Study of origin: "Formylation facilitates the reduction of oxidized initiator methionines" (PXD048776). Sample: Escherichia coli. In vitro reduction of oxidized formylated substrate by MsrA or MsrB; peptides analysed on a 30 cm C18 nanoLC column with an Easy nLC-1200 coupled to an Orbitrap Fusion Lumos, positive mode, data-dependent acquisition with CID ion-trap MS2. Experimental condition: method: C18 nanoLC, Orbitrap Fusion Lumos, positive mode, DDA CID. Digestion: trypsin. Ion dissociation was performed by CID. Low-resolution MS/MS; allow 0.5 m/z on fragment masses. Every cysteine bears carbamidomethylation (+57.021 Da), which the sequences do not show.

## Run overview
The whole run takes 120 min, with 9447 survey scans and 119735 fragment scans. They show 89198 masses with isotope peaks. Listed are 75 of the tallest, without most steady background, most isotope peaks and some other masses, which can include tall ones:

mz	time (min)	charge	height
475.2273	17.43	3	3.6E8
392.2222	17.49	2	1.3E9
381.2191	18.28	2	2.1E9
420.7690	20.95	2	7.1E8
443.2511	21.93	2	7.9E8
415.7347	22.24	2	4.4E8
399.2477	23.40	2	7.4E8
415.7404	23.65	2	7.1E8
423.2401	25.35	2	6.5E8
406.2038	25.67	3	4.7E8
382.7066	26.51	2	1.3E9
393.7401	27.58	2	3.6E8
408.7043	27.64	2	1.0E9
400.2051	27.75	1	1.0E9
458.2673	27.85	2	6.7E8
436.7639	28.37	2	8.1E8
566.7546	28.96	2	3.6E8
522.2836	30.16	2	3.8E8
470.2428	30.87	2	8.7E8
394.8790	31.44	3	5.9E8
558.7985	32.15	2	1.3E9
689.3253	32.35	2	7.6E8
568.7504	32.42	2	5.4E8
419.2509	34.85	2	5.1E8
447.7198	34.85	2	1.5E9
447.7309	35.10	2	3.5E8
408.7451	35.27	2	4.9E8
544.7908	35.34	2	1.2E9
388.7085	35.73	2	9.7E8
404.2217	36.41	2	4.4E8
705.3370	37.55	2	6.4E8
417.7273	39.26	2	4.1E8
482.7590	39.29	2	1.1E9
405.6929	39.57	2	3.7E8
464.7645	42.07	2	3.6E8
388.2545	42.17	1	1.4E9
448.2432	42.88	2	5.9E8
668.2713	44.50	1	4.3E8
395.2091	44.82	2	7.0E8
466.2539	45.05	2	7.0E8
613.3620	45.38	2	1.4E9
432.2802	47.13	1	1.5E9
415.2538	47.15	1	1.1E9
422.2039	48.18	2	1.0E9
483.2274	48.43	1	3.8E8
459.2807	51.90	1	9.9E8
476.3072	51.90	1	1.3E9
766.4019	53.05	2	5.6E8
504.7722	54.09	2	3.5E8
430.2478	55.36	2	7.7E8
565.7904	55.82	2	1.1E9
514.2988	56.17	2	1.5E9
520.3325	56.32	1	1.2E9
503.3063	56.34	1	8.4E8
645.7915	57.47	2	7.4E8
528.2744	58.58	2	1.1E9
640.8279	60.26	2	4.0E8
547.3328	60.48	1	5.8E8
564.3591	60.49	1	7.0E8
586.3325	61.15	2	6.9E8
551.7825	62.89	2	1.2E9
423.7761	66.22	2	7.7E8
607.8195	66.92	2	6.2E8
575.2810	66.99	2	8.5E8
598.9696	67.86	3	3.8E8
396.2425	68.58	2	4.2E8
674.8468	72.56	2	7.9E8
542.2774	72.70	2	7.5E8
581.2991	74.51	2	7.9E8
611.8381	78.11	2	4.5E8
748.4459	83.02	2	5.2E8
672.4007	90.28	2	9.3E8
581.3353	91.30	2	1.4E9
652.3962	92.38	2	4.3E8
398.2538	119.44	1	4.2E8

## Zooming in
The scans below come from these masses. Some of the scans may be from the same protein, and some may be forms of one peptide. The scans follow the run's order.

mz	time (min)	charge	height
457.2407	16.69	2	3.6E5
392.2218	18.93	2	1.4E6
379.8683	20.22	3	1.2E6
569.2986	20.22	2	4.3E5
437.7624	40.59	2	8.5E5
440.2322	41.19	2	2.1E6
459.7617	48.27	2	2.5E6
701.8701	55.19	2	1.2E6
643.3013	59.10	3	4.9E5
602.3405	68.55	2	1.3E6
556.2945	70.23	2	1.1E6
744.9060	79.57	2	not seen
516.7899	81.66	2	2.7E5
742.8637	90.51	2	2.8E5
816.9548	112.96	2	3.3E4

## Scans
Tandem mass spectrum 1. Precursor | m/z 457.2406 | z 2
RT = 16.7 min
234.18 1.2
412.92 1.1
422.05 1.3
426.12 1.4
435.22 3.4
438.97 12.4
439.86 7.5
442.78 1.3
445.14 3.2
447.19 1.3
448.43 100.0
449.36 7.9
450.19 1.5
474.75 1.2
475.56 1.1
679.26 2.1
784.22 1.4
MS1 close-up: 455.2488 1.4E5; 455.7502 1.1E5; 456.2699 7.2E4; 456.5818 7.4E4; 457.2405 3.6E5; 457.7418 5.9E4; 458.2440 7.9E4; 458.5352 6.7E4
Best match: QSLHETAK
Confidence: tentative, 60%
Alternatives: another sequence or form - tentative, 40%
Peaks accounted for:
234.18 1.2 = ?
412.92 1.1 = ?
422.05 1.3 = ?
426.12 1.4 = ?
435.22 3.4 = ?
438.97 12.4 = ?
439.86 7.5 = ?
442.78 1.3 = ?
445.14 3.2 = ?
447.19 1.3 = ?
448.43 100.0 = ?
449.36 7.9 = ?
450.19 1.5 = ?
474.75 1.2 = ?
475.56 1.1 = ?
679.26 2.1 = b6-NH3
784.22 1.4 = ?

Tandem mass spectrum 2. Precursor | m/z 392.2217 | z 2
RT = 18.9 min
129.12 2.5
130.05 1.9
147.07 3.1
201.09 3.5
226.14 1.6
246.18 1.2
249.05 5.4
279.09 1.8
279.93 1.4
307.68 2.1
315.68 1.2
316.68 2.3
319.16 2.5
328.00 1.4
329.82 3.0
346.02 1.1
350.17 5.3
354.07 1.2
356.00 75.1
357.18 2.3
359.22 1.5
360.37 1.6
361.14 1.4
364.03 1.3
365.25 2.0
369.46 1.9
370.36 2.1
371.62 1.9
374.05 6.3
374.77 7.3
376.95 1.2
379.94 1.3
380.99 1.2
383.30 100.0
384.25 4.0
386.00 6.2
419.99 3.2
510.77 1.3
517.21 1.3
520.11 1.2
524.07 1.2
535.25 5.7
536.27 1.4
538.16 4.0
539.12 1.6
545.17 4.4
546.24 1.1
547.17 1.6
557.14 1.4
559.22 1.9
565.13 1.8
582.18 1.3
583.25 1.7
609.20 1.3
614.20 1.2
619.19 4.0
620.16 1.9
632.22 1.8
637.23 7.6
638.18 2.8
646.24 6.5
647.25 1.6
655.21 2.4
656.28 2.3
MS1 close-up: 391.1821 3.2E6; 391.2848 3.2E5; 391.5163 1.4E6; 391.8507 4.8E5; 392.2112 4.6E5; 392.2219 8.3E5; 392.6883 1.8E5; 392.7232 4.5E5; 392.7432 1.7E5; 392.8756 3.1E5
Best match: HSEALVK
Confidence: confident, 99%
Peaks accounted for:
129.12 2.5 = y1-H2O
130.05 1.9 = ?
147.07 3.1 = y1
201.09 3.5 = ?
226.14 1.6 = ?
246.18 1.2 = ?
249.05 5.4 = ?
279.09 1.8 = ?
279.93 1.4 = ?
307.68 2.1 = ?
315.68 1.2 = ?
316.68 2.3 = ?
319.16 2.5 = ?
328.00 1.4 = ?
329.82 3.0 = ?
346.02 1.1 = ?
350.17 5.3 = ?
354.07 1.2 = ?
356.00 75.1 = ?
357.18 2.3 = ?
359.22 1.5 = ?
360.37 1.6 = ?
361.14 1.4 = ?
364.03 1.3 = ?
365.25 2.0 = ?
369.46 1.9 = ?
370.36 2.1 = ?
371.62 1.9 = ?
374.05 6.3 = ?
374.77 7.3 = ?
376.95 1.2 = ?
379.94 1.3 = ?
380.99 1.2 = ?
383.30 100.0 = precursor-H2O++
384.25 4.0 = ?
386.00 6.2 = ?
419.99 3.2 = ?
510.77 1.3 = ?
517.21 1.3 = ?
520.11 1.2 = ?
524.07 1.2 = ?
535.25 5.7 = ?
536.27 1.4 = ?
538.16 4.0 = b5
539.12 1.6 = b5 iso1
545.17 4.4 = ?
546.24 1.1 = ?
547.17 1.6 = ?
557.14 1.4 = ?
559.22 1.9 = ?
565.13 1.8 = ?
582.18 1.3 = ?
583.25 1.7 = ?
609.20 1.3 = ?
614.20 1.2 = ?
619.19 4.0 = b6-H2O
620.16 1.9 = b6-H2O iso1
632.22 1.8 = ?
637.23 7.6 = b6
638.18 2.8 = b6 iso1
646.24 6.5 = y6
647.25 1.6 = y6 iso1
655.21 2.4 = ?
656.28 2.3 = ?

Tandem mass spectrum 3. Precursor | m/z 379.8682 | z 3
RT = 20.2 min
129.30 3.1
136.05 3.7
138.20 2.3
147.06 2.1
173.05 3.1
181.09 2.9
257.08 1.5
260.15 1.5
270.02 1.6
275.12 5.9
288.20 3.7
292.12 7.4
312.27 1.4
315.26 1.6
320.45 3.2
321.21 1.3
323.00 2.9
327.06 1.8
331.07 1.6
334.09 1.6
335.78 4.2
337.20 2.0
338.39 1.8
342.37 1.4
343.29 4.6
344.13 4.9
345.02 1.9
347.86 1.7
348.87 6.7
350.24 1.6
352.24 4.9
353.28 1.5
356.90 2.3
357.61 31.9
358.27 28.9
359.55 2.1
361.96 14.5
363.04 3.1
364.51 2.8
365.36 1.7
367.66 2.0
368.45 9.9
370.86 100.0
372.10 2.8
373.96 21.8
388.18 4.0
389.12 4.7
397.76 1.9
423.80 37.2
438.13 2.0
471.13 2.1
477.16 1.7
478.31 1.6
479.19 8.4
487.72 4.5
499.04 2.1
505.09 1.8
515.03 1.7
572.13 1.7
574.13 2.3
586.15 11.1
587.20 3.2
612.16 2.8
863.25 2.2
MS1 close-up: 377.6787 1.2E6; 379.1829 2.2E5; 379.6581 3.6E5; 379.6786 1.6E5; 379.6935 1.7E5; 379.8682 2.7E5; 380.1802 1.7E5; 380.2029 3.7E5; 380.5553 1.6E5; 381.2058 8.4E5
Best match: YQGLAQSDKK
Confidence: confident, 99%
Peaks accounted for:
129.30 3.1 = ?
136.05 3.7 = ?
138.20 2.3 = ?
147.06 2.1 = y1
173.05 3.1 = ?
181.09 2.9 = ?
257.08 1.5 = ?
260.15 1.5 = ?
270.02 1.6 = ?
275.12 5.9 = ?
288.20 3.7 = ?
292.12 7.4 = b2
312.27 1.4 = ?
315.26 1.6 = ?
320.45 3.2 = ?
321.21 1.3 = ?
323.00 2.9 = ?
327.06 1.8 = ?
331.07 1.6 = ?
334.09 1.6 = ?
335.78 4.2 = ?
337.20 2.0 = ?
338.39 1.8 = ?
342.37 1.4 = ?
343.29 4.6 = ?
344.13 4.9 = ?
345.02 1.9 = ?
347.86 1.7 = ?
348.87 6.7 = ?
350.24 1.6 = ?
352.24 4.9 = ?
353.28 1.5 = ?
356.90 2.3 = ?
357.61 31.9 = ?
358.27 28.9 = ?
359.55 2.1 = ?
361.96 14.5 = ?
363.04 3.1 = ?
364.51 2.8 = ?
365.36 1.7 = ?
367.66 2.0 = ?
368.45 9.9 = ?
370.86 100.0 = ?
372.10 2.8 = ?
373.96 21.8 = precursor-H2O+++
388.18 4.0 = ?
389.12 4.7 = ?
397.76 1.9 = ?
423.80 37.2 = y8++
438.13 2.0 = ?
471.13 2.1 = ?
477.16 1.7 = ?
478.31 1.6 = ?
479.19 8.4 = y9-NH3++ or y9-H2O++
487.72 4.5 = ?
499.04 2.1 = ?
505.09 1.8 = ?
515.03 1.7 = ?
572.13 1.7 = ?
574.13 2.3 = ?
586.15 11.1 = ?
587.20 3.2 = ?
612.16 2.8 = ?
863.25 2.2 = b8

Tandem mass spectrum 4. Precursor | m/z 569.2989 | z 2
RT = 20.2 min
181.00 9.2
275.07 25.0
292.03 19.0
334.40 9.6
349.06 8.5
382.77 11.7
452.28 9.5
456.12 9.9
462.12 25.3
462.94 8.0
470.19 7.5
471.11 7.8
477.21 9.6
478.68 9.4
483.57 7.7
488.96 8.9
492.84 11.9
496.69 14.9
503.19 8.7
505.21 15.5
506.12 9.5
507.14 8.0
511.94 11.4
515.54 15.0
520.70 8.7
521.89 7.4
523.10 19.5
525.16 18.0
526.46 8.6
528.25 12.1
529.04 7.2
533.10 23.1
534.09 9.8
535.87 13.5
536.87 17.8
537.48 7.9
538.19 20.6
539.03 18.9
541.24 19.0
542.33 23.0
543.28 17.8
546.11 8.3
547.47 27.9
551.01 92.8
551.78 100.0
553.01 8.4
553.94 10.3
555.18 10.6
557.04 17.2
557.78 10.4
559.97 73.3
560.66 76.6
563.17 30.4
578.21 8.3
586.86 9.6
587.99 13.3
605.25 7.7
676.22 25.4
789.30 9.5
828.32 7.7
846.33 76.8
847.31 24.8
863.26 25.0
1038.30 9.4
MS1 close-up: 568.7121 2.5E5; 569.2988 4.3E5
Best match: YQGLAQSDKK
Confidence: confident, 99%
Peaks accounted for:
181.00 9.2 = ?
275.07 25.0 = y2
292.03 19.0 = b2
334.40 9.6 = ?
349.06 8.5 = b3
382.77 11.7 = ?
452.28 9.5 = ?
456.12 9.9 = ?
462.12 25.3 = b4
462.94 8.0 = b4 iso1
470.19 7.5 = ?
471.11 7.8 = ?
477.21 9.6 = y4
478.68 9.4 = ?
483.57 7.7 = ?
488.96 8.9 = ?
492.84 11.9 = ?
496.69 14.9 = ?
503.19 8.7 = ?
505.21 15.5 = a5
506.12 9.5 = ?
507.14 8.0 = ?
511.94 11.4 = ?
515.54 15.0 = ?
520.70 8.7 = ?
521.89 7.4 = ?
523.10 19.5 = ?
525.16 18.0 = ?
526.46 8.6 = ?
528.25 12.1 = ?
529.04 7.2 = ?
533.10 23.1 = b5
534.09 9.8 = b5 iso1
535.87 13.5 = ?
536.87 17.8 = ?
537.48 7.9 = ?
538.19 20.6 = ?
539.03 18.9 = ?
541.24 19.0 = ?
542.33 23.0 = ?
543.28 17.8 = ?
546.11 8.3 = ?
547.47 27.9 = ?
551.01 92.8 = ?
551.78 100.0 = ?
553.01 8.4 = ?
553.94 10.3 = ?
555.18 10.6 = ?
557.04 17.2 = ?
557.78 10.4 = ?
559.97 73.3 = ?
560.66 76.6 = precursor-H2O++
563.17 30.4 = ?
578.21 8.3 = ?
586.86 9.6 = ?
587.99 13.3 = ?
605.25 7.7 = y5
676.22 25.4 = y6
789.30 9.5 = y7
828.32 7.7 = y8-H2O
846.33 76.8 = y8
847.31 24.8 = y8 iso1
863.26 25.0 = b8
1038.30 9.4 = ?

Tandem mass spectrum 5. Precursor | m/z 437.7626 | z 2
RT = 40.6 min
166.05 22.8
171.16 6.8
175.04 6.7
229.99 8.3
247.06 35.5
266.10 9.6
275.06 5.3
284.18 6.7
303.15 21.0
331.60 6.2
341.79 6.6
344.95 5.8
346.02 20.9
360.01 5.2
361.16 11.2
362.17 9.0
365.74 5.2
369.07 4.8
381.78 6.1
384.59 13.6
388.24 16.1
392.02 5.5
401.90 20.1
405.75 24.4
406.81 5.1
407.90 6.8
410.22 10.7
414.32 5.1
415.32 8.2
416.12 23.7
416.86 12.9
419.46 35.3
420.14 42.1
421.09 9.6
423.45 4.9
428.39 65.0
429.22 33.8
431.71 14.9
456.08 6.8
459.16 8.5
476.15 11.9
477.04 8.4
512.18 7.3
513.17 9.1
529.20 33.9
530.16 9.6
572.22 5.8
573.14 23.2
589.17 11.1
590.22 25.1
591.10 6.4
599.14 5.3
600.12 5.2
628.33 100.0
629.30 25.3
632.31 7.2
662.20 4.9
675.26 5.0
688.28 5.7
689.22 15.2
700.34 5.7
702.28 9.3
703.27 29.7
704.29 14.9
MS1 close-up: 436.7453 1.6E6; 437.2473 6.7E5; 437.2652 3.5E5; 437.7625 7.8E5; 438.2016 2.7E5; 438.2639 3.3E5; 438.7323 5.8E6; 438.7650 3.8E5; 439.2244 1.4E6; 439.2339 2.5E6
Best match: VM(+15.99)VLIQR
Confidence: confident, 99%
Peaks accounted for:
166.05 22.8 = ?
171.16 6.8 = ?
175.04 6.7 = y1
229.99 8.3 = ?
247.06 35.5 = b2
266.10 9.6 = ?
275.06 5.3 = ?
284.18 6.7 = ?
303.15 21.0 = y2
331.60 6.2 = ?
341.79 6.6 = ?
344.95 5.8 = ?
346.02 20.9 = b3
360.01 5.2 = ?
361.16 11.2 = ?
362.17 9.0 = ?
365.74 5.2 = ?
369.07 4.8 = ?
381.78 6.1 = ?
384.59 13.6 = ?
388.24 16.1 = y6++
392.02 5.5 = ?
401.90 20.1 = ?
405.75 24.4 = ?
406.81 5.1 = ?
407.90 6.8 = ?
410.22 10.7 = ?
414.32 5.1 = ?
415.32 8.2 = ?
416.12 23.7 = y3
416.86 12.9 = ?
419.46 35.3 = ?
420.14 42.1 = ?
421.09 9.6 = ?
423.45 4.9 = ?
428.39 65.0 = precursor-H2O++
429.22 33.8 = ?
431.71 14.9 = ?
456.08 6.8 = ?
459.16 8.5 = b4
476.15 11.9 = ?
477.04 8.4 = ?
512.18 7.3 = y4-NH3
513.17 9.1 = ?
529.20 33.9 = y4
530.16 9.6 = y4 iso1
572.22 5.8 = b5
573.14 23.2 = ?
589.17 11.1 = ?
590.22 25.1 = ?
591.10 6.4 = ?
599.14 5.3 = ?
600.12 5.2 = ?
628.33 100.0 = y5
629.30 25.3 = y5 iso1
632.31 7.2 = ?
662.20 4.9 = ?
675.26 5.0 = ?
688.28 5.7 = ?
689.22 15.2 = ?
700.34 5.7 = b6
702.28 9.3 = ?
703.27 29.7 = ?
704.29 14.9 = ?

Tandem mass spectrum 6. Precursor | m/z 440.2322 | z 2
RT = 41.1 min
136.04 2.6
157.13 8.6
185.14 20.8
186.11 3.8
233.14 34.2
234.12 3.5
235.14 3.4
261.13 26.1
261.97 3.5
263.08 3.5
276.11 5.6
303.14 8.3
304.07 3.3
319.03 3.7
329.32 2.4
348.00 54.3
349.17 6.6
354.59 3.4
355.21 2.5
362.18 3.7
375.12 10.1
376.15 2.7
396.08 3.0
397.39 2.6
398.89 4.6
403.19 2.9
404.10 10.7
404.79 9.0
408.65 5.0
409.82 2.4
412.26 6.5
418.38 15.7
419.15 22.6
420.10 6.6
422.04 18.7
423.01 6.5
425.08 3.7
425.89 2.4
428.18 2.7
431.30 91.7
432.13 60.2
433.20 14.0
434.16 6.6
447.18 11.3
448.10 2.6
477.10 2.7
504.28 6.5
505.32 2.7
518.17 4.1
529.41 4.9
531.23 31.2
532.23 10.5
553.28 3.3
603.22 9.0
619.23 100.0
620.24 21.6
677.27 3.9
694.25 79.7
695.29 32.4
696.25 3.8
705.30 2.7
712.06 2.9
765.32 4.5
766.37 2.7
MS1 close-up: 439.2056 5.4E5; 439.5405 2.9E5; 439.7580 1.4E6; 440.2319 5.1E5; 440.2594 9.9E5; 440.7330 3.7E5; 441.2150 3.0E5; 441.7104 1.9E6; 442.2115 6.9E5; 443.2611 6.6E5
Best match: FITDVER
Confidence: fairly confident, 90%
Peaks accounted for:
136.04 2.6 = ?
157.13 8.6 = y1-H2O
185.14 20.8 = ?
186.11 3.8 = ?
233.14 34.2 = a2
234.12 3.5 = ?
235.14 3.4 = ?
261.13 26.1 = b2
261.97 3.5 = ?
263.08 3.5 = ?
276.11 5.6 = ?
303.14 8.3 = ?
304.07 3.3 = ?
319.03 3.7 = ?
329.32 2.4 = ?
348.00 54.3 = ?
349.17 6.6 = ?
354.59 3.4 = ?
355.21 2.5 = ?
362.18 3.7 = b3
375.12 10.1 = ?
376.15 2.7 = ?
396.08 3.0 = ?
397.39 2.6 = ?
398.89 4.6 = ?
403.19 2.9 = y3
404.10 10.7 = ?
404.79 9.0 = ?
408.65 5.0 = ?
409.82 2.4 = ?
412.26 6.5 = ?
418.38 15.7 = ?
419.15 22.6 = ?
420.10 6.6 = ?
422.04 18.7 = ?
423.01 6.5 = ?
425.08 3.7 = ?
425.89 2.4 = ?
428.18 2.7 = ?
431.30 91.7 = precursor-H2O++
432.13 60.2 = ?
433.20 14.0 = ?
434.16 6.6 = ?
447.18 11.3 = ?
448.10 2.6 = ?
477.10 2.7 = b4
504.28 6.5 = ?
505.32 2.7 = ?
518.17 4.1 = y4
529.41 4.9 = ?
531.23 31.2 = ?
532.23 10.5 = ?
553.28 3.3 = ?
603.22 9.0 = ?
619.23 100.0 = y5
620.24 21.6 = y5 iso1
677.27 3.9 = ?
694.25 79.7 = ?
695.29 32.4 = ?
696.25 3.8 = ?
705.30 2.7 = b6
712.06 2.9 = ?
765.32 4.5 = ?
766.37 2.7 = ?

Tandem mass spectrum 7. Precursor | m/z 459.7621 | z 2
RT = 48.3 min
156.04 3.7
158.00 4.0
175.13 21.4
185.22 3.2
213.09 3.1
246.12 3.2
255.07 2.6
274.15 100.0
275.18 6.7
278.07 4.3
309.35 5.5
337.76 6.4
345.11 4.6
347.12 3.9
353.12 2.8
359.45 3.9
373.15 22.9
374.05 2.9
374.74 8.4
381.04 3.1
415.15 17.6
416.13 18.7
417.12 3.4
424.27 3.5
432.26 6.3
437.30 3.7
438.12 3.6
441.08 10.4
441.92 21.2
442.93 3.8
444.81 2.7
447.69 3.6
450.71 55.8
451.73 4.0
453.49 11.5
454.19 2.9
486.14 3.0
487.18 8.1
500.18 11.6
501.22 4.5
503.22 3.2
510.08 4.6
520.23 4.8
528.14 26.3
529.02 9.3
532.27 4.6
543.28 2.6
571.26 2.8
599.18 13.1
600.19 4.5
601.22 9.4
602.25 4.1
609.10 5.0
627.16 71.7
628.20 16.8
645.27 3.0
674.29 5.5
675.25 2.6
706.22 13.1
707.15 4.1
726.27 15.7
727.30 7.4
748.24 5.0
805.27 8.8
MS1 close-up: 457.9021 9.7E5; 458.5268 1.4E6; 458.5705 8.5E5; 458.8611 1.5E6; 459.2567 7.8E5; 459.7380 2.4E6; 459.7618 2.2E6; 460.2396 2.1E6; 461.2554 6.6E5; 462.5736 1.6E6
Best match: IGFNAAAVR
Confidence: confident, 99%
Peaks accounted for:
156.04 3.7 = ?
158.00 4.0 = y1-NH3
175.13 21.4 = y1
185.22 3.2 = ?
213.09 3.1 = ?
246.12 3.2 = ?
255.07 2.6 = ?
274.15 100.0 = y2
275.18 6.7 = ?
278.07 4.3 = ?
309.35 5.5 = ?
337.76 6.4 = ?
345.11 4.6 = y3
347.12 3.9 = ?
353.12 2.8 = ?
359.45 3.9 = ?
373.15 22.9 = ?
374.05 2.9 = ?
374.74 8.4 = y7++
381.04 3.1 = ?
415.15 17.6 = b4-NH3
416.13 18.7 = y4
417.12 3.4 = y4 iso1
424.27 3.5 = ?
432.26 6.3 = b4
437.30 3.7 = ?
438.12 3.6 = ?
441.08 10.4 = ?
441.92 21.2 = ?
442.93 3.8 = ?
444.81 2.7 = ?
447.69 3.6 = ?
450.71 55.8 = precursor-H2O++
451.73 4.0 = ?
453.49 11.5 = ?
454.19 2.9 = ?
486.14 3.0 = b5-NH3
487.18 8.1 = y5
500.18 11.6 = ?
501.22 4.5 = ?
503.22 3.2 = b5
510.08 4.6 = ?
520.23 4.8 = ?
528.14 26.3 = ?
529.02 9.3 = ?
532.27 4.6 = ?
543.28 2.6 = ?
571.26 2.8 = ?
599.18 13.1 = ?
600.19 4.5 = ?
601.22 9.4 = y6
602.25 4.1 = y6 iso1
609.10 5.0 = ?
627.16 71.7 = b7-H2O
628.20 16.8 = ?
645.27 3.0 = b7
674.29 5.5 = ?
675.25 2.6 = ?
706.22 13.1 = ?
707.15 4.1 = ?
726.27 15.7 = b8-H2O
727.30 7.4 = ?
748.24 5.0 = y7
805.27 8.8 = y8

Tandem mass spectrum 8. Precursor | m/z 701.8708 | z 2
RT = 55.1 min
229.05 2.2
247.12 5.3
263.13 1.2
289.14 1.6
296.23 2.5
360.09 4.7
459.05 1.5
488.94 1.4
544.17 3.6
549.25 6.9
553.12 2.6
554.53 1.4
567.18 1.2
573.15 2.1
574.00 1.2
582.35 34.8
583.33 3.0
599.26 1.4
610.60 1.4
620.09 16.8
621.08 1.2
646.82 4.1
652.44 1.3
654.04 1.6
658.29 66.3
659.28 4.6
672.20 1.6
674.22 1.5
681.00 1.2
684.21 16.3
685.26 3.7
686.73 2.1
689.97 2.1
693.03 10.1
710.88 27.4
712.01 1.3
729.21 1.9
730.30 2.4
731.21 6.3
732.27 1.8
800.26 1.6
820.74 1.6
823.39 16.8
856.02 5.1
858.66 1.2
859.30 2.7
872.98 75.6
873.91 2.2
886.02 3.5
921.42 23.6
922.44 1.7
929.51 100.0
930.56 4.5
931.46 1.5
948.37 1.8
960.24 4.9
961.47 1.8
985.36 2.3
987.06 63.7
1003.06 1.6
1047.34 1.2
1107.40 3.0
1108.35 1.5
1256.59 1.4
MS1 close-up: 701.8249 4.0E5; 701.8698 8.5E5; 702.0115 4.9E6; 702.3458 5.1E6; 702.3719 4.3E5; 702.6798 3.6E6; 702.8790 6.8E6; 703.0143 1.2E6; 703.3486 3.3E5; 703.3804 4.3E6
Best match: (+26.02)-VAVFTQGANAEAAK
Confidence: doubtful, 35%
Alternatives: another sequence or form - leaning, 65%
Peaks accounted for:
229.05 2.2 = ?
247.12 5.3 = ?
263.13 1.2 = ?
289.14 1.6 = ?
296.23 2.5 = b3
360.09 4.7 = ?
459.05 1.5 = ?
488.94 1.4 = ?
544.17 3.6 = b5
549.25 6.9 = ?
553.12 2.6 = ?
554.53 1.4 = ?
567.18 1.2 = ?
573.15 2.1 = ?
574.00 1.2 = ?
582.35 34.8 = ?
583.33 3.0 = ?
599.26 1.4 = ?
610.60 1.4 = ?
620.09 16.8 = ?
621.08 1.2 = ?
646.82 4.1 = ?
652.44 1.3 = ?
654.04 1.6 = ?
658.29 66.3 = ?
659.28 4.6 = ?
672.20 1.6 = ?
674.22 1.5 = ?
681.00 1.2 = ?
684.21 16.3 = ?
685.26 3.7 = ?
686.73 2.1 = ?
689.97 2.1 = ?
693.03 10.1 = precursor-H2O++
710.88 27.4 = ?
712.01 1.3 = ?
729.21 1.9 = ?
730.30 2.4 = ?
731.21 6.3 = y8
732.27 1.8 = y8 iso1
800.26 1.6 = ?
820.74 1.6 = ?
823.39 16.8 = ?
856.02 5.1 = ?
858.66 1.2 = ?
859.30 2.7 = y9
872.98 75.6 = ?
873.91 2.2 = ?
886.02 3.5 = ?
921.42 23.6 = ?
922.44 1.7 = ?
929.51 100.0 = ?
930.56 4.5 = ?
931.46 1.5 = ?
948.37 1.8 = ?
960.24 4.9 = y10
961.47 1.8 = ?
985.36 2.3 = b10
987.06 63.7 = ?
1003.06 1.6 = ?
1047.34 1.2 = ?
1107.40 3.0 = y11
1108.35 1.5 = y11 iso1
1256.59 1.4 = ?

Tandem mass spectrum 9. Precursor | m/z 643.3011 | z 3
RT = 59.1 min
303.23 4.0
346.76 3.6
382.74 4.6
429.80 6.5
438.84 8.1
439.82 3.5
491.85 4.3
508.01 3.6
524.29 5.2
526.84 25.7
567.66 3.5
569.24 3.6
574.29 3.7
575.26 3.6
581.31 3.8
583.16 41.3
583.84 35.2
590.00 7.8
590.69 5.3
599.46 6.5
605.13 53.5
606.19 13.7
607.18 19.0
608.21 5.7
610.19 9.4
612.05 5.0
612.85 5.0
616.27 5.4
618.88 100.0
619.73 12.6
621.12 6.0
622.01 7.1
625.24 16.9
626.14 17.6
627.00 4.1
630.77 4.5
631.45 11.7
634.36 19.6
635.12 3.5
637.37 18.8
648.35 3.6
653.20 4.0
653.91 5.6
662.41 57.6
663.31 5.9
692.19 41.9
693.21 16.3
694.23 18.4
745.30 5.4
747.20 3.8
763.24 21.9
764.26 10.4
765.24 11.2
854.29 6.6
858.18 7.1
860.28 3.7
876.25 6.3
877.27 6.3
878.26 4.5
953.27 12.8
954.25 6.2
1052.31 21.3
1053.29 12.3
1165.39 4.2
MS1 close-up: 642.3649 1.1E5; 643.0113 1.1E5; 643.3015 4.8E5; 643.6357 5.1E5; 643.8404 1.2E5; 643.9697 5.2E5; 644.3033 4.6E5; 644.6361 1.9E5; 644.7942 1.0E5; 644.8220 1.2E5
Best match: KGEM(+31.99)NFDVVIASPDAM(+15.99)R
Confidence: leaning, 80%
Alternatives: another sequence or form - doubtful, 20%
Peaks accounted for:
303.23 4.0 = ?
346.76 3.6 = ?
382.74 4.6 = ?
429.80 6.5 = ?
438.84 8.1 = y8++
439.82 3.5 = ?
491.85 4.3 = ?
508.01 3.6 = y4
524.29 5.2 = ?
526.84 25.7 = b9++
567.66 3.5 = ?
569.24 3.6 = ?
574.29 3.7 = ?
575.26 3.6 = ?
581.31 3.8 = ?
583.16 41.3 = b10++
583.84 35.2 = ?
590.00 7.8 = ?
590.69 5.3 = ?
599.46 6.5 = ?
605.13 53.5 = y5
606.19 13.7 = y5 iso1
607.18 19.0 = ?
608.21 5.7 = ?
610.19 9.4 = b11-NH3++ or b11-H2O++
612.05 5.0 = ?
612.85 5.0 = ?
616.27 5.4 = ?
618.88 100.0 = b11++
619.73 12.6 = ?
621.12 6.0 = ?
622.01 7.1 = ?
625.24 16.9 = ?
626.14 17.6 = ?
627.00 4.1 = ?
630.77 4.5 = ?
631.45 11.7 = ?
634.36 19.6 = ?
635.12 3.5 = ?
637.37 18.8 = precursor-H2O+++
648.35 3.6 = ?
653.20 4.0 = ?
653.91 5.6 = ?
662.41 57.6 = b12++
663.31 5.9 = ?
692.19 41.9 = y6
693.21 16.3 = y6 iso1
694.23 18.4 = ?
745.30 5.4 = y7-H2O
747.20 3.8 = ?
763.24 21.9 = y7
764.26 10.4 = y7 iso1
765.24 11.2 = ?
854.29 6.6 = b7
858.18 7.1 = ?
860.28 3.7 = ?
876.25 6.3 = y8
877.27 6.3 = b16++
878.26 4.5 = ?
953.27 12.8 = b8
954.25 6.2 = b8 iso1
1052.31 21.3 = b9
1053.29 12.3 = b9 iso1
1165.39 4.2 = b10

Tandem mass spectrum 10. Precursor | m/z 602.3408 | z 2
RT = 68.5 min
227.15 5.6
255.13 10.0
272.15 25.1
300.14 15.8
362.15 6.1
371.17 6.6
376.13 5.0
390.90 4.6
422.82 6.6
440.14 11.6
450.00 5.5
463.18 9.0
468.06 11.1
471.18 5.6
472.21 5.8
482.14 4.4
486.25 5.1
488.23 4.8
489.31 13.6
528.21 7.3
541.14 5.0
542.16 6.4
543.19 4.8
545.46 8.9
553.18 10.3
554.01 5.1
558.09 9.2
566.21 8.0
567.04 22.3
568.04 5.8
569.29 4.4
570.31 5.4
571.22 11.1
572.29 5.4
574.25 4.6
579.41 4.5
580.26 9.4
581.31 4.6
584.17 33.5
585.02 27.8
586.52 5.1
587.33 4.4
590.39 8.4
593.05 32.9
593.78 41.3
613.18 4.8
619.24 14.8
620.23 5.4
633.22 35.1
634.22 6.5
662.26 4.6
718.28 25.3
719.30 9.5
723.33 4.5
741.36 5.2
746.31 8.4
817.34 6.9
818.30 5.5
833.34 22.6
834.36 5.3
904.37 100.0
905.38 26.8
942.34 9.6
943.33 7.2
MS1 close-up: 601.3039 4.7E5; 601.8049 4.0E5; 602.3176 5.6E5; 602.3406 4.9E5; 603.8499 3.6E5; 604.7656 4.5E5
Best match: WIASLGITSQK
Confidence: confident, 99%
Peaks accounted for:
227.15 5.6 = ?
255.13 10.0 = ?
272.15 25.1 = a2
300.14 15.8 = b2
362.15 6.1 = y3
371.17 6.6 = b3
376.13 5.0 = ?
390.90 4.6 = ?
422.82 6.6 = ?
440.14 11.6 = b4-H2O
450.00 5.5 = ?
463.18 9.0 = y4
468.06 11.1 = ?
471.18 5.6 = ?
472.21 5.8 = ?
482.14 4.4 = ?
486.25 5.1 = ?
488.23 4.8 = ?
489.31 13.6 = ?
528.21 7.3 = ?
541.14 5.0 = ?
542.16 6.4 = ?
543.19 4.8 = ?
545.46 8.9 = ?
553.18 10.3 = b5-H2O
554.01 5.1 = ?
558.09 9.2 = ?
566.21 8.0 = ?
567.04 22.3 = ?
568.04 5.8 = ?
569.29 4.4 = ?
570.31 5.4 = ?
571.22 11.1 = b5
572.29 5.4 = b5 iso1
574.25 4.6 = ?
579.41 4.5 = ?
580.26 9.4 = ?
581.31 4.6 = ?
584.17 33.5 = ?
585.02 27.8 = ?
586.52 5.1 = ?
587.33 4.4 = ?
590.39 8.4 = ?
593.05 32.9 = ?
593.78 41.3 = precursor-H2O++
613.18 4.8 = ?
619.24 14.8 = ?
620.23 5.4 = ?
633.22 35.1 = y6
634.22 6.5 = y6 iso1
662.26 4.6 = ?
718.28 25.3 = ?
719.30 9.5 = ?
723.33 4.5 = b7-H2O
741.36 5.2 = b7
746.31 8.4 = y7
817.34 6.9 = ?
818.30 5.5 = ?
833.34 22.6 = y8
834.36 5.3 = y8 iso1
904.37 100.0 = y9
905.38 26.8 = y9 iso1
942.34 9.6 = ?
943.33 7.2 = ?

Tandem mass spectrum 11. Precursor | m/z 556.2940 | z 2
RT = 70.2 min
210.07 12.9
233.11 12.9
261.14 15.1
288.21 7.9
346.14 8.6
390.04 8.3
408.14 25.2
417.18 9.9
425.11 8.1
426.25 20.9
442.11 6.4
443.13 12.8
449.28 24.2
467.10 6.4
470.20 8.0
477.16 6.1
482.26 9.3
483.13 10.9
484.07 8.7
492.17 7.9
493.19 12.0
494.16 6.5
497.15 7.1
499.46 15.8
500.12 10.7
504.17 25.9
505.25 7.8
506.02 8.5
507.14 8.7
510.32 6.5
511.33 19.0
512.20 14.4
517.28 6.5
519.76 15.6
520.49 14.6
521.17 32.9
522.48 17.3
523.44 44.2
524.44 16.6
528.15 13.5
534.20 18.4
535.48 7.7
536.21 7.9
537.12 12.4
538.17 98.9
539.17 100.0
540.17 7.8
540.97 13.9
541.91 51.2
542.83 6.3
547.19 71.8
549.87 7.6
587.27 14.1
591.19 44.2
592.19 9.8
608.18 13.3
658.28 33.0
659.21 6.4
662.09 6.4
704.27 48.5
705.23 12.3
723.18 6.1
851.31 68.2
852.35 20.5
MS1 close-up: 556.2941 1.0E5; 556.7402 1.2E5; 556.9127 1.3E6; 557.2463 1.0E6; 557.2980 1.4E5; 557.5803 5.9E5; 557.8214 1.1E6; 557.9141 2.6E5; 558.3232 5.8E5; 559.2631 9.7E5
Best match: IFM(+15.99)LSSELR
Confidence: confident, 99%
Peaks accounted for:
210.07 12.9 = ?
233.11 12.9 = a2
261.14 15.1 = b2
288.21 7.9 = y2
346.14 8.6 = ?
390.04 8.3 = b3-H2O
408.14 25.2 = b3
417.18 9.9 = y3
425.11 8.1 = ?
426.25 20.9 = y7++
442.11 6.4 = ?
443.13 12.8 = ?
449.28 24.2 = ?
467.10 6.4 = ?
470.20 8.0 = ?
477.16 6.1 = ?
482.26 9.3 = ?
483.13 10.9 = ?
484.07 8.7 = ?
492.17 7.9 = ?
493.19 12.0 = a4
494.16 6.5 = ?
497.15 7.1 = ?
499.46 15.8 = ?
500.12 10.7 = ?
504.17 25.9 = y4
505.25 7.8 = y4 iso1
506.02 8.5 = ?
507.14 8.7 = ?
510.32 6.5 = ?
511.33 19.0 = ?
512.20 14.4 = ?
517.28 6.5 = ?
519.76 15.6 = ?
520.49 14.6 = ?
521.17 32.9 = b4
522.48 17.3 = ?
523.44 44.2 = ?
524.44 16.6 = ?
528.15 13.5 = ?
534.20 18.4 = ?
535.48 7.7 = ?
536.21 7.9 = ?
537.12 12.4 = ?
538.17 98.9 = ?
539.17 100.0 = ?
540.17 7.8 = ?
540.97 13.9 = ?
541.91 51.2 = ?
542.83 6.3 = ?
547.19 71.8 = precursor-H2O++
549.87 7.6 = ?
587.27 14.1 = ?
591.19 44.2 = y5
592.19 9.8 = y5 iso1
608.18 13.3 = b5
658.28 33.0 = ?
659.21 6.4 = ?
662.09 6.4 = ?
704.27 48.5 = y6
705.23 12.3 = y6 iso1
723.18 6.1 = ?
851.31 68.2 = y7
852.35 20.5 = y7 iso1

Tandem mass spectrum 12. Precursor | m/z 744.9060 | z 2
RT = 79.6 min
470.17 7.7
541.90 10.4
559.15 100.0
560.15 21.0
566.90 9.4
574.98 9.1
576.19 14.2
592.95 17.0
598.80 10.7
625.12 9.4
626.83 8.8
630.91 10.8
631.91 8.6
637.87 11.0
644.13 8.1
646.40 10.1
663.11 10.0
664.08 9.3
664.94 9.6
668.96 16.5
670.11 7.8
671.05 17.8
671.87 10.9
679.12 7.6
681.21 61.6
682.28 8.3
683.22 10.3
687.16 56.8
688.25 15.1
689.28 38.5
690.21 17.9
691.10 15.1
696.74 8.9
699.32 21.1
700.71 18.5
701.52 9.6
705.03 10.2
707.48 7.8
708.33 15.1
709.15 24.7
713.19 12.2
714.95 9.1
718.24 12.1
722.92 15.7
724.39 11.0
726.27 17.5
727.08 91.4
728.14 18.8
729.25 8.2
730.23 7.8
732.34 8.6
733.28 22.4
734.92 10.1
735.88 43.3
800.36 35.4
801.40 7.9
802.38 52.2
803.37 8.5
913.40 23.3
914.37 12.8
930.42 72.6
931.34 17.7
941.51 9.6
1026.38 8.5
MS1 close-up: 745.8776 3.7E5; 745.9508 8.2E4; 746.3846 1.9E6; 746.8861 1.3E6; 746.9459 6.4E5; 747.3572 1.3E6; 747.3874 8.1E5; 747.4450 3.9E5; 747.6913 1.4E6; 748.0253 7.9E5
Best match: LADYLLLQPDTAR
Confidence: confident, 99%
Peaks accounted for:
470.17 7.7 = ?
541.90 10.4 = ?
559.15 100.0 = y5
560.15 21.0 = y5 iso1
566.90 9.4 = ?
574.98 9.1 = ?
576.19 14.2 = b5
592.95 17.0 = ?
598.80 10.7 = ?
625.12 9.4 = ?
626.83 8.8 = ?
630.91 10.8 = ?
631.91 8.6 = ?
637.87 11.0 = ?
644.13 8.1 = ?
646.40 10.1 = ?
663.11 10.0 = ?
664.08 9.3 = ?
664.94 9.6 = ?
668.96 16.5 = ?
670.11 7.8 = ?
671.05 17.8 = ?
671.87 10.9 = ?
679.12 7.6 = ?
681.21 61.6 = ?
682.28 8.3 = ?
683.22 10.3 = ?
687.16 56.8 = y6
688.25 15.1 = y6 iso1
689.28 38.5 = b6
690.21 17.9 = b6 iso1
691.10 15.1 = ?
696.74 8.9 = ?
699.32 21.1 = ?
700.71 18.5 = ?
701.52 9.6 = ?
705.03 10.2 = ?
707.48 7.8 = ?
708.33 15.1 = ?
709.15 24.7 = ?
713.19 12.2 = ?
714.95 9.1 = ?
718.24 12.1 = ?
722.92 15.7 = ?
724.39 11.0 = ?
726.27 17.5 = ?
727.08 91.4 = ?
728.14 18.8 = ?
729.25 8.2 = ?
730.23 7.8 = ?
732.34 8.6 = ?
733.28 22.4 = ?
734.92 10.1 = ?
735.88 43.3 = precursor-H2O++
800.36 35.4 = y7
801.40 7.9 = y7 iso1
802.38 52.2 = b7
803.37 8.5 = b7 iso1
913.40 23.3 = y8
914.37 12.8 = y8 iso1
930.42 72.6 = b8
931.34 17.7 = b8 iso1
941.51 9.6 = ?
1026.38 8.5 = ?

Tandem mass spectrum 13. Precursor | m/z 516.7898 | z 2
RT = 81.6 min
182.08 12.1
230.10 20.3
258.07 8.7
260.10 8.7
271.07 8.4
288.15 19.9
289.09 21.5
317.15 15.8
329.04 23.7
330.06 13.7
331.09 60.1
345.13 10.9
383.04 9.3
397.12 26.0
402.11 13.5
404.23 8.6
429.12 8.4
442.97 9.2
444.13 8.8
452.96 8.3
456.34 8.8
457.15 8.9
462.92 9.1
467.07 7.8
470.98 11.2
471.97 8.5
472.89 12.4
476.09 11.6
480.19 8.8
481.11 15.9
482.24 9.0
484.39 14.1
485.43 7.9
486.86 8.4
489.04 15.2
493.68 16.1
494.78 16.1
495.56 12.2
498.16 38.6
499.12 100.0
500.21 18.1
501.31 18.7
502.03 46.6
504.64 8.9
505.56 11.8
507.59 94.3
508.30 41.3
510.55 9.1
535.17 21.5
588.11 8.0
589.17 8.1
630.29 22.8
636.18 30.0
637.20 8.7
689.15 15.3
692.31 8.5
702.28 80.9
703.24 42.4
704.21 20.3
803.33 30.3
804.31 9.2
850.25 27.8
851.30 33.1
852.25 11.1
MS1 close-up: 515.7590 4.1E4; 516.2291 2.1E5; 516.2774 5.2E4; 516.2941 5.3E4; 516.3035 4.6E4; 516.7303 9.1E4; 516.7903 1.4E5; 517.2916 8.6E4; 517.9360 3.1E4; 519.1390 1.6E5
Best match: VLAITGFTPN
Confidence: doubtful, 35%
Alternatives: another sequence or form - leaning, 65%
Peaks accounted for:
182.08 12.1 = ?
230.10 20.3 = y2
258.07 8.7 = ?
260.10 8.7 = ?
271.07 8.4 = ?
288.15 19.9 = ?
289.09 21.5 = ?
317.15 15.8 = ?
329.04 23.7 = ?
330.06 13.7 = ?
331.09 60.1 = y3
345.13 10.9 = ?
383.04 9.3 = ?
397.12 26.0 = b4
402.11 13.5 = ?
404.23 8.6 = ?
429.12 8.4 = ?
442.97 9.2 = ?
444.13 8.8 = ?
452.96 8.3 = ?
456.34 8.8 = ?
457.15 8.9 = ?
462.92 9.1 = ?
467.07 7.8 = ?
470.98 11.2 = ?
471.97 8.5 = ?
472.89 12.4 = ?
476.09 11.6 = ?
480.19 8.8 = b5-H2O
481.11 15.9 = ?
482.24 9.0 = ?
484.39 14.1 = ?
485.43 7.9 = ?
486.86 8.4 = ?
489.04 15.2 = ?
493.68 16.1 = ?
494.78 16.1 = ?
495.56 12.2 = ?
498.16 38.6 = b5
499.12 100.0 = ?
500.21 18.1 = ?
501.31 18.7 = ?
502.03 46.6 = ?
504.64 8.9 = ?
505.56 11.8 = ?
507.59 94.3 = precursor-H2O++
508.30 41.3 = ?
510.55 9.1 = ?
535.17 21.5 = y5
588.11 8.0 = ?
589.17 8.1 = ?
630.29 22.8 = ?
636.18 30.0 = y6
637.20 8.7 = y6 iso1
689.15 15.3 = ?
692.31 8.5 = ?
702.28 80.9 = b7
703.24 42.4 = b7 iso1
704.21 20.3 = ?
803.33 30.3 = b8
804.31 9.2 = b8 iso1
850.25 27.8 = ?
851.30 33.1 = ?
852.25 11.1 = ?

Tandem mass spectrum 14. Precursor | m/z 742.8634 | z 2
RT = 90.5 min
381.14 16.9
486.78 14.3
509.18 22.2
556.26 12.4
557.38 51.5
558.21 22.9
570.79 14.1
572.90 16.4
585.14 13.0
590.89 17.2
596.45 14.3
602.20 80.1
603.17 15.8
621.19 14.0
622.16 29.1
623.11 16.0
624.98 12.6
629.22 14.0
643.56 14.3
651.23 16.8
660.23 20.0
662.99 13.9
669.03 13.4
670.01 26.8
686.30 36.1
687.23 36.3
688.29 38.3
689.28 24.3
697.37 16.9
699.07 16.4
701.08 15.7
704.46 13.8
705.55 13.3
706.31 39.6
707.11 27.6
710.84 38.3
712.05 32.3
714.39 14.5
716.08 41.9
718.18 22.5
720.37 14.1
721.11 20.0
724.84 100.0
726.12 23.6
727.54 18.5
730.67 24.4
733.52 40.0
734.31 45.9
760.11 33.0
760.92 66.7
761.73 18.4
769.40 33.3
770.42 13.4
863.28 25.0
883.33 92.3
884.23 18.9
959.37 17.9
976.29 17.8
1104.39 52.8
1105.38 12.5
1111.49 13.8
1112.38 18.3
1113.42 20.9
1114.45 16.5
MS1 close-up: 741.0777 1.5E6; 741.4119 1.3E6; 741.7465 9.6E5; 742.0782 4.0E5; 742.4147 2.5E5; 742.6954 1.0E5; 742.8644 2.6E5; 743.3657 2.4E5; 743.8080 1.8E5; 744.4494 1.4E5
Best match: LNQM(+15.99)VNFLQSQF
Confidence: leaning, 70%
Alternatives: another sequence or form - doubtful, 30%
Peaks accounted for:
381.14 16.9 = y3
486.78 14.3 = ?
509.18 22.2 = y4
556.26 12.4 = ?
557.38 51.5 = ?
558.21 22.9 = ?
570.79 14.1 = ?
572.90 16.4 = ?
585.14 13.0 = b5-NH3
590.89 17.2 = ?
596.45 14.3 = ?
602.20 80.1 = b5
603.17 15.8 = b5 iso1
621.19 14.0 = ?
622.16 29.1 = y5
623.11 16.0 = ?
624.98 12.6 = ?
629.22 14.0 = ?
643.56 14.3 = ?
651.23 16.8 = ?
660.23 20.0 = ?
662.99 13.9 = ?
669.03 13.4 = ?
670.01 26.8 = ?
686.30 36.1 = ?
687.23 36.3 = ?
688.29 38.3 = ?
689.28 24.3 = ?
697.37 16.9 = ?
699.07 16.4 = ?
701.08 15.7 = ?
704.46 13.8 = ?
705.55 13.3 = ?
706.31 39.6 = ?
707.11 27.6 = ?
710.84 38.3 = ?
712.05 32.3 = ?
714.39 14.5 = ?
716.08 41.9 = b6
718.18 22.5 = ?
720.37 14.1 = ?
721.11 20.0 = ?
724.84 100.0 = ?
726.12 23.6 = ?
727.54 18.5 = ?
730.67 24.4 = ?
733.52 40.0 = precursor-H2O++
734.31 45.9 = ?
760.11 33.0 = ?
760.92 66.7 = ?
761.73 18.4 = ?
769.40 33.3 = y6
770.42 13.4 = y6 iso1
863.28 25.0 = b7
883.33 92.3 = y7
884.23 18.9 = y7 iso1
959.37 17.9 = b8-NH3
976.29 17.8 = b8
1104.39 52.8 = b9
1105.38 12.5 = b9 iso1
1111.49 13.8 = ?
1112.38 18.3 = y9-NH3
1113.42 20.9 = ?
1114.45 16.5 = ?

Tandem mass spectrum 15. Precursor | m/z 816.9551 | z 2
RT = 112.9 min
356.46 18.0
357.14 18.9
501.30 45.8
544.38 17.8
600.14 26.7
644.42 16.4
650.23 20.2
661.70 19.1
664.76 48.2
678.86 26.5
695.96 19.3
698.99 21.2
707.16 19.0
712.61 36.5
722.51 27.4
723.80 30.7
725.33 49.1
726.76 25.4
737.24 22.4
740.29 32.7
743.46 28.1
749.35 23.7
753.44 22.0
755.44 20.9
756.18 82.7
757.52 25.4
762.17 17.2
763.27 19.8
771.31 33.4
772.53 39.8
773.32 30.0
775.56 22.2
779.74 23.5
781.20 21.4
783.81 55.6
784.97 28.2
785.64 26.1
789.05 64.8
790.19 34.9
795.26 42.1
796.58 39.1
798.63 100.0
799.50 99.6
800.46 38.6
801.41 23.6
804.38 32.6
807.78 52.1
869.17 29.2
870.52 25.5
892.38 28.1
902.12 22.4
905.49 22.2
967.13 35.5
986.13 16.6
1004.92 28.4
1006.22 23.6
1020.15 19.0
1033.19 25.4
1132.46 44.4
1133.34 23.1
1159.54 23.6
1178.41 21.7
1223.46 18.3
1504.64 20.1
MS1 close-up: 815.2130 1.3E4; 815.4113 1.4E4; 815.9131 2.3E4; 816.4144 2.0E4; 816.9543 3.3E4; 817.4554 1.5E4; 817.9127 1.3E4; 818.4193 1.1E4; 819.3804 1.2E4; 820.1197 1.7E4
Best match: FM(+15.99)LQDLLGVVSPGLK
Confidence: fairly confident, 90%
Peaks accounted for:
356.46 18.0 = ?
357.14 18.9 = ?
501.30 45.8 = y5
544.38 17.8 = ?
600.14 26.7 = y6
644.42 16.4 = ?
650.23 20.2 = ?
661.70 19.1 = ?
664.76 48.2 = ?
678.86 26.5 = ?
695.96 19.3 = ?
698.99 21.2 = ?
707.16 19.0 = ?
712.61 36.5 = ?
722.51 27.4 = ?
723.80 30.7 = ?
725.33 49.1 = ?
726.76 25.4 = ?
737.24 22.4 = ?
740.29 32.7 = ?
743.46 28.1 = y14++
749.35 23.7 = ?
753.44 22.0 = ?
755.44 20.9 = ?
756.18 82.7 = y8
757.52 25.4 = ?
762.17 17.2 = ?
763.27 19.8 = ?
771.31 33.4 = ?
772.53 39.8 = ?
773.32 30.0 = ?
775.56 22.2 = ?
779.74 23.5 = ?
781.20 21.4 = ?
783.81 55.6 = ?
784.97 28.2 = ?
785.64 26.1 = ?
789.05 64.8 = ?
790.19 34.9 = ?
795.26 42.1 = ?
796.58 39.1 = ?
798.63 100.0 = ?
799.50 99.6 = ?
800.46 38.6 = ?
801.41 23.6 = ?
804.38 32.6 = ?
807.78 52.1 = precursor-H2O++
869.17 29.2 = y9
870.52 25.5 = ?
892.38 28.1 = ?
902.12 22.4 = ?
905.49 22.2 = ?
967.13 35.5 = ?
986.13 16.6 = ?
1004.92 28.4 = ?
1006.22 23.6 = ?
1020.15 19.0 = ?
1033.19 25.4 = b9
1132.46 44.4 = b10
1133.34 23.1 = b10 iso1
1159.54 23.6 = ?
1178.41 21.7 = ?
1223.46 18.3 = ?
1504.64 20.1 = ?

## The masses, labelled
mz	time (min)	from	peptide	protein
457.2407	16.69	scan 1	QSLHETAK (uncertain)	ybdF, if the peptide is right
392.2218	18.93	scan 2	HSEALVK	yfhH
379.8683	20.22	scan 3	YQGLAQSDKK	yfhH
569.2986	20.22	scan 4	YQGLAQSDKK	yfhH
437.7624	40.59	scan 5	VM(+15.99)VLIQR	trkA
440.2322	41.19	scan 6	FITDVER	trkA
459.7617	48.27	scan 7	IGFNAAAVR	yfhH
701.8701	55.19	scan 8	(+26.02)-VAVFTQGANAEAAK (only a guess)	rplA, if the peptide is right
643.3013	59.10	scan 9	KGEM(+31.99)NFDVVIASPDAM(+15.99)R (uncertain)	rplA, if the peptide is right
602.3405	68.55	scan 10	WIASLGITSQK	relA
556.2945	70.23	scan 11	IFM(+15.99)LSSELR	ybdF
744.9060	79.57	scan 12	LADYLLLQPDTAR	yfhH
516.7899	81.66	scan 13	VLAITGFTPN (only a guess)	yfhH, if the peptide is right
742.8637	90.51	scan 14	LNQM(+15.99)VNFLQSQF (uncertain)	relA, if the peptide is right
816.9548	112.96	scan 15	FM(+15.99)LQDLLGVVSPGLK	cstA

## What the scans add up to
- Scans 2, 3, 4, 7 and 12: 4 peptides of Uncharacterized HTH-type transcriptional regulator YfhH (yfhH, P37767). These scans cover residues 11-33, 157-165 and 273-279 of its 282 residues. Scan 13 may belong here too.
- Scans 5 and 6: 2 peptides of Trk system potassium uptake protein TrkA (trkA, P0AGJ0). These scans cover residues 326-332 and 443-449 of its 458 residues.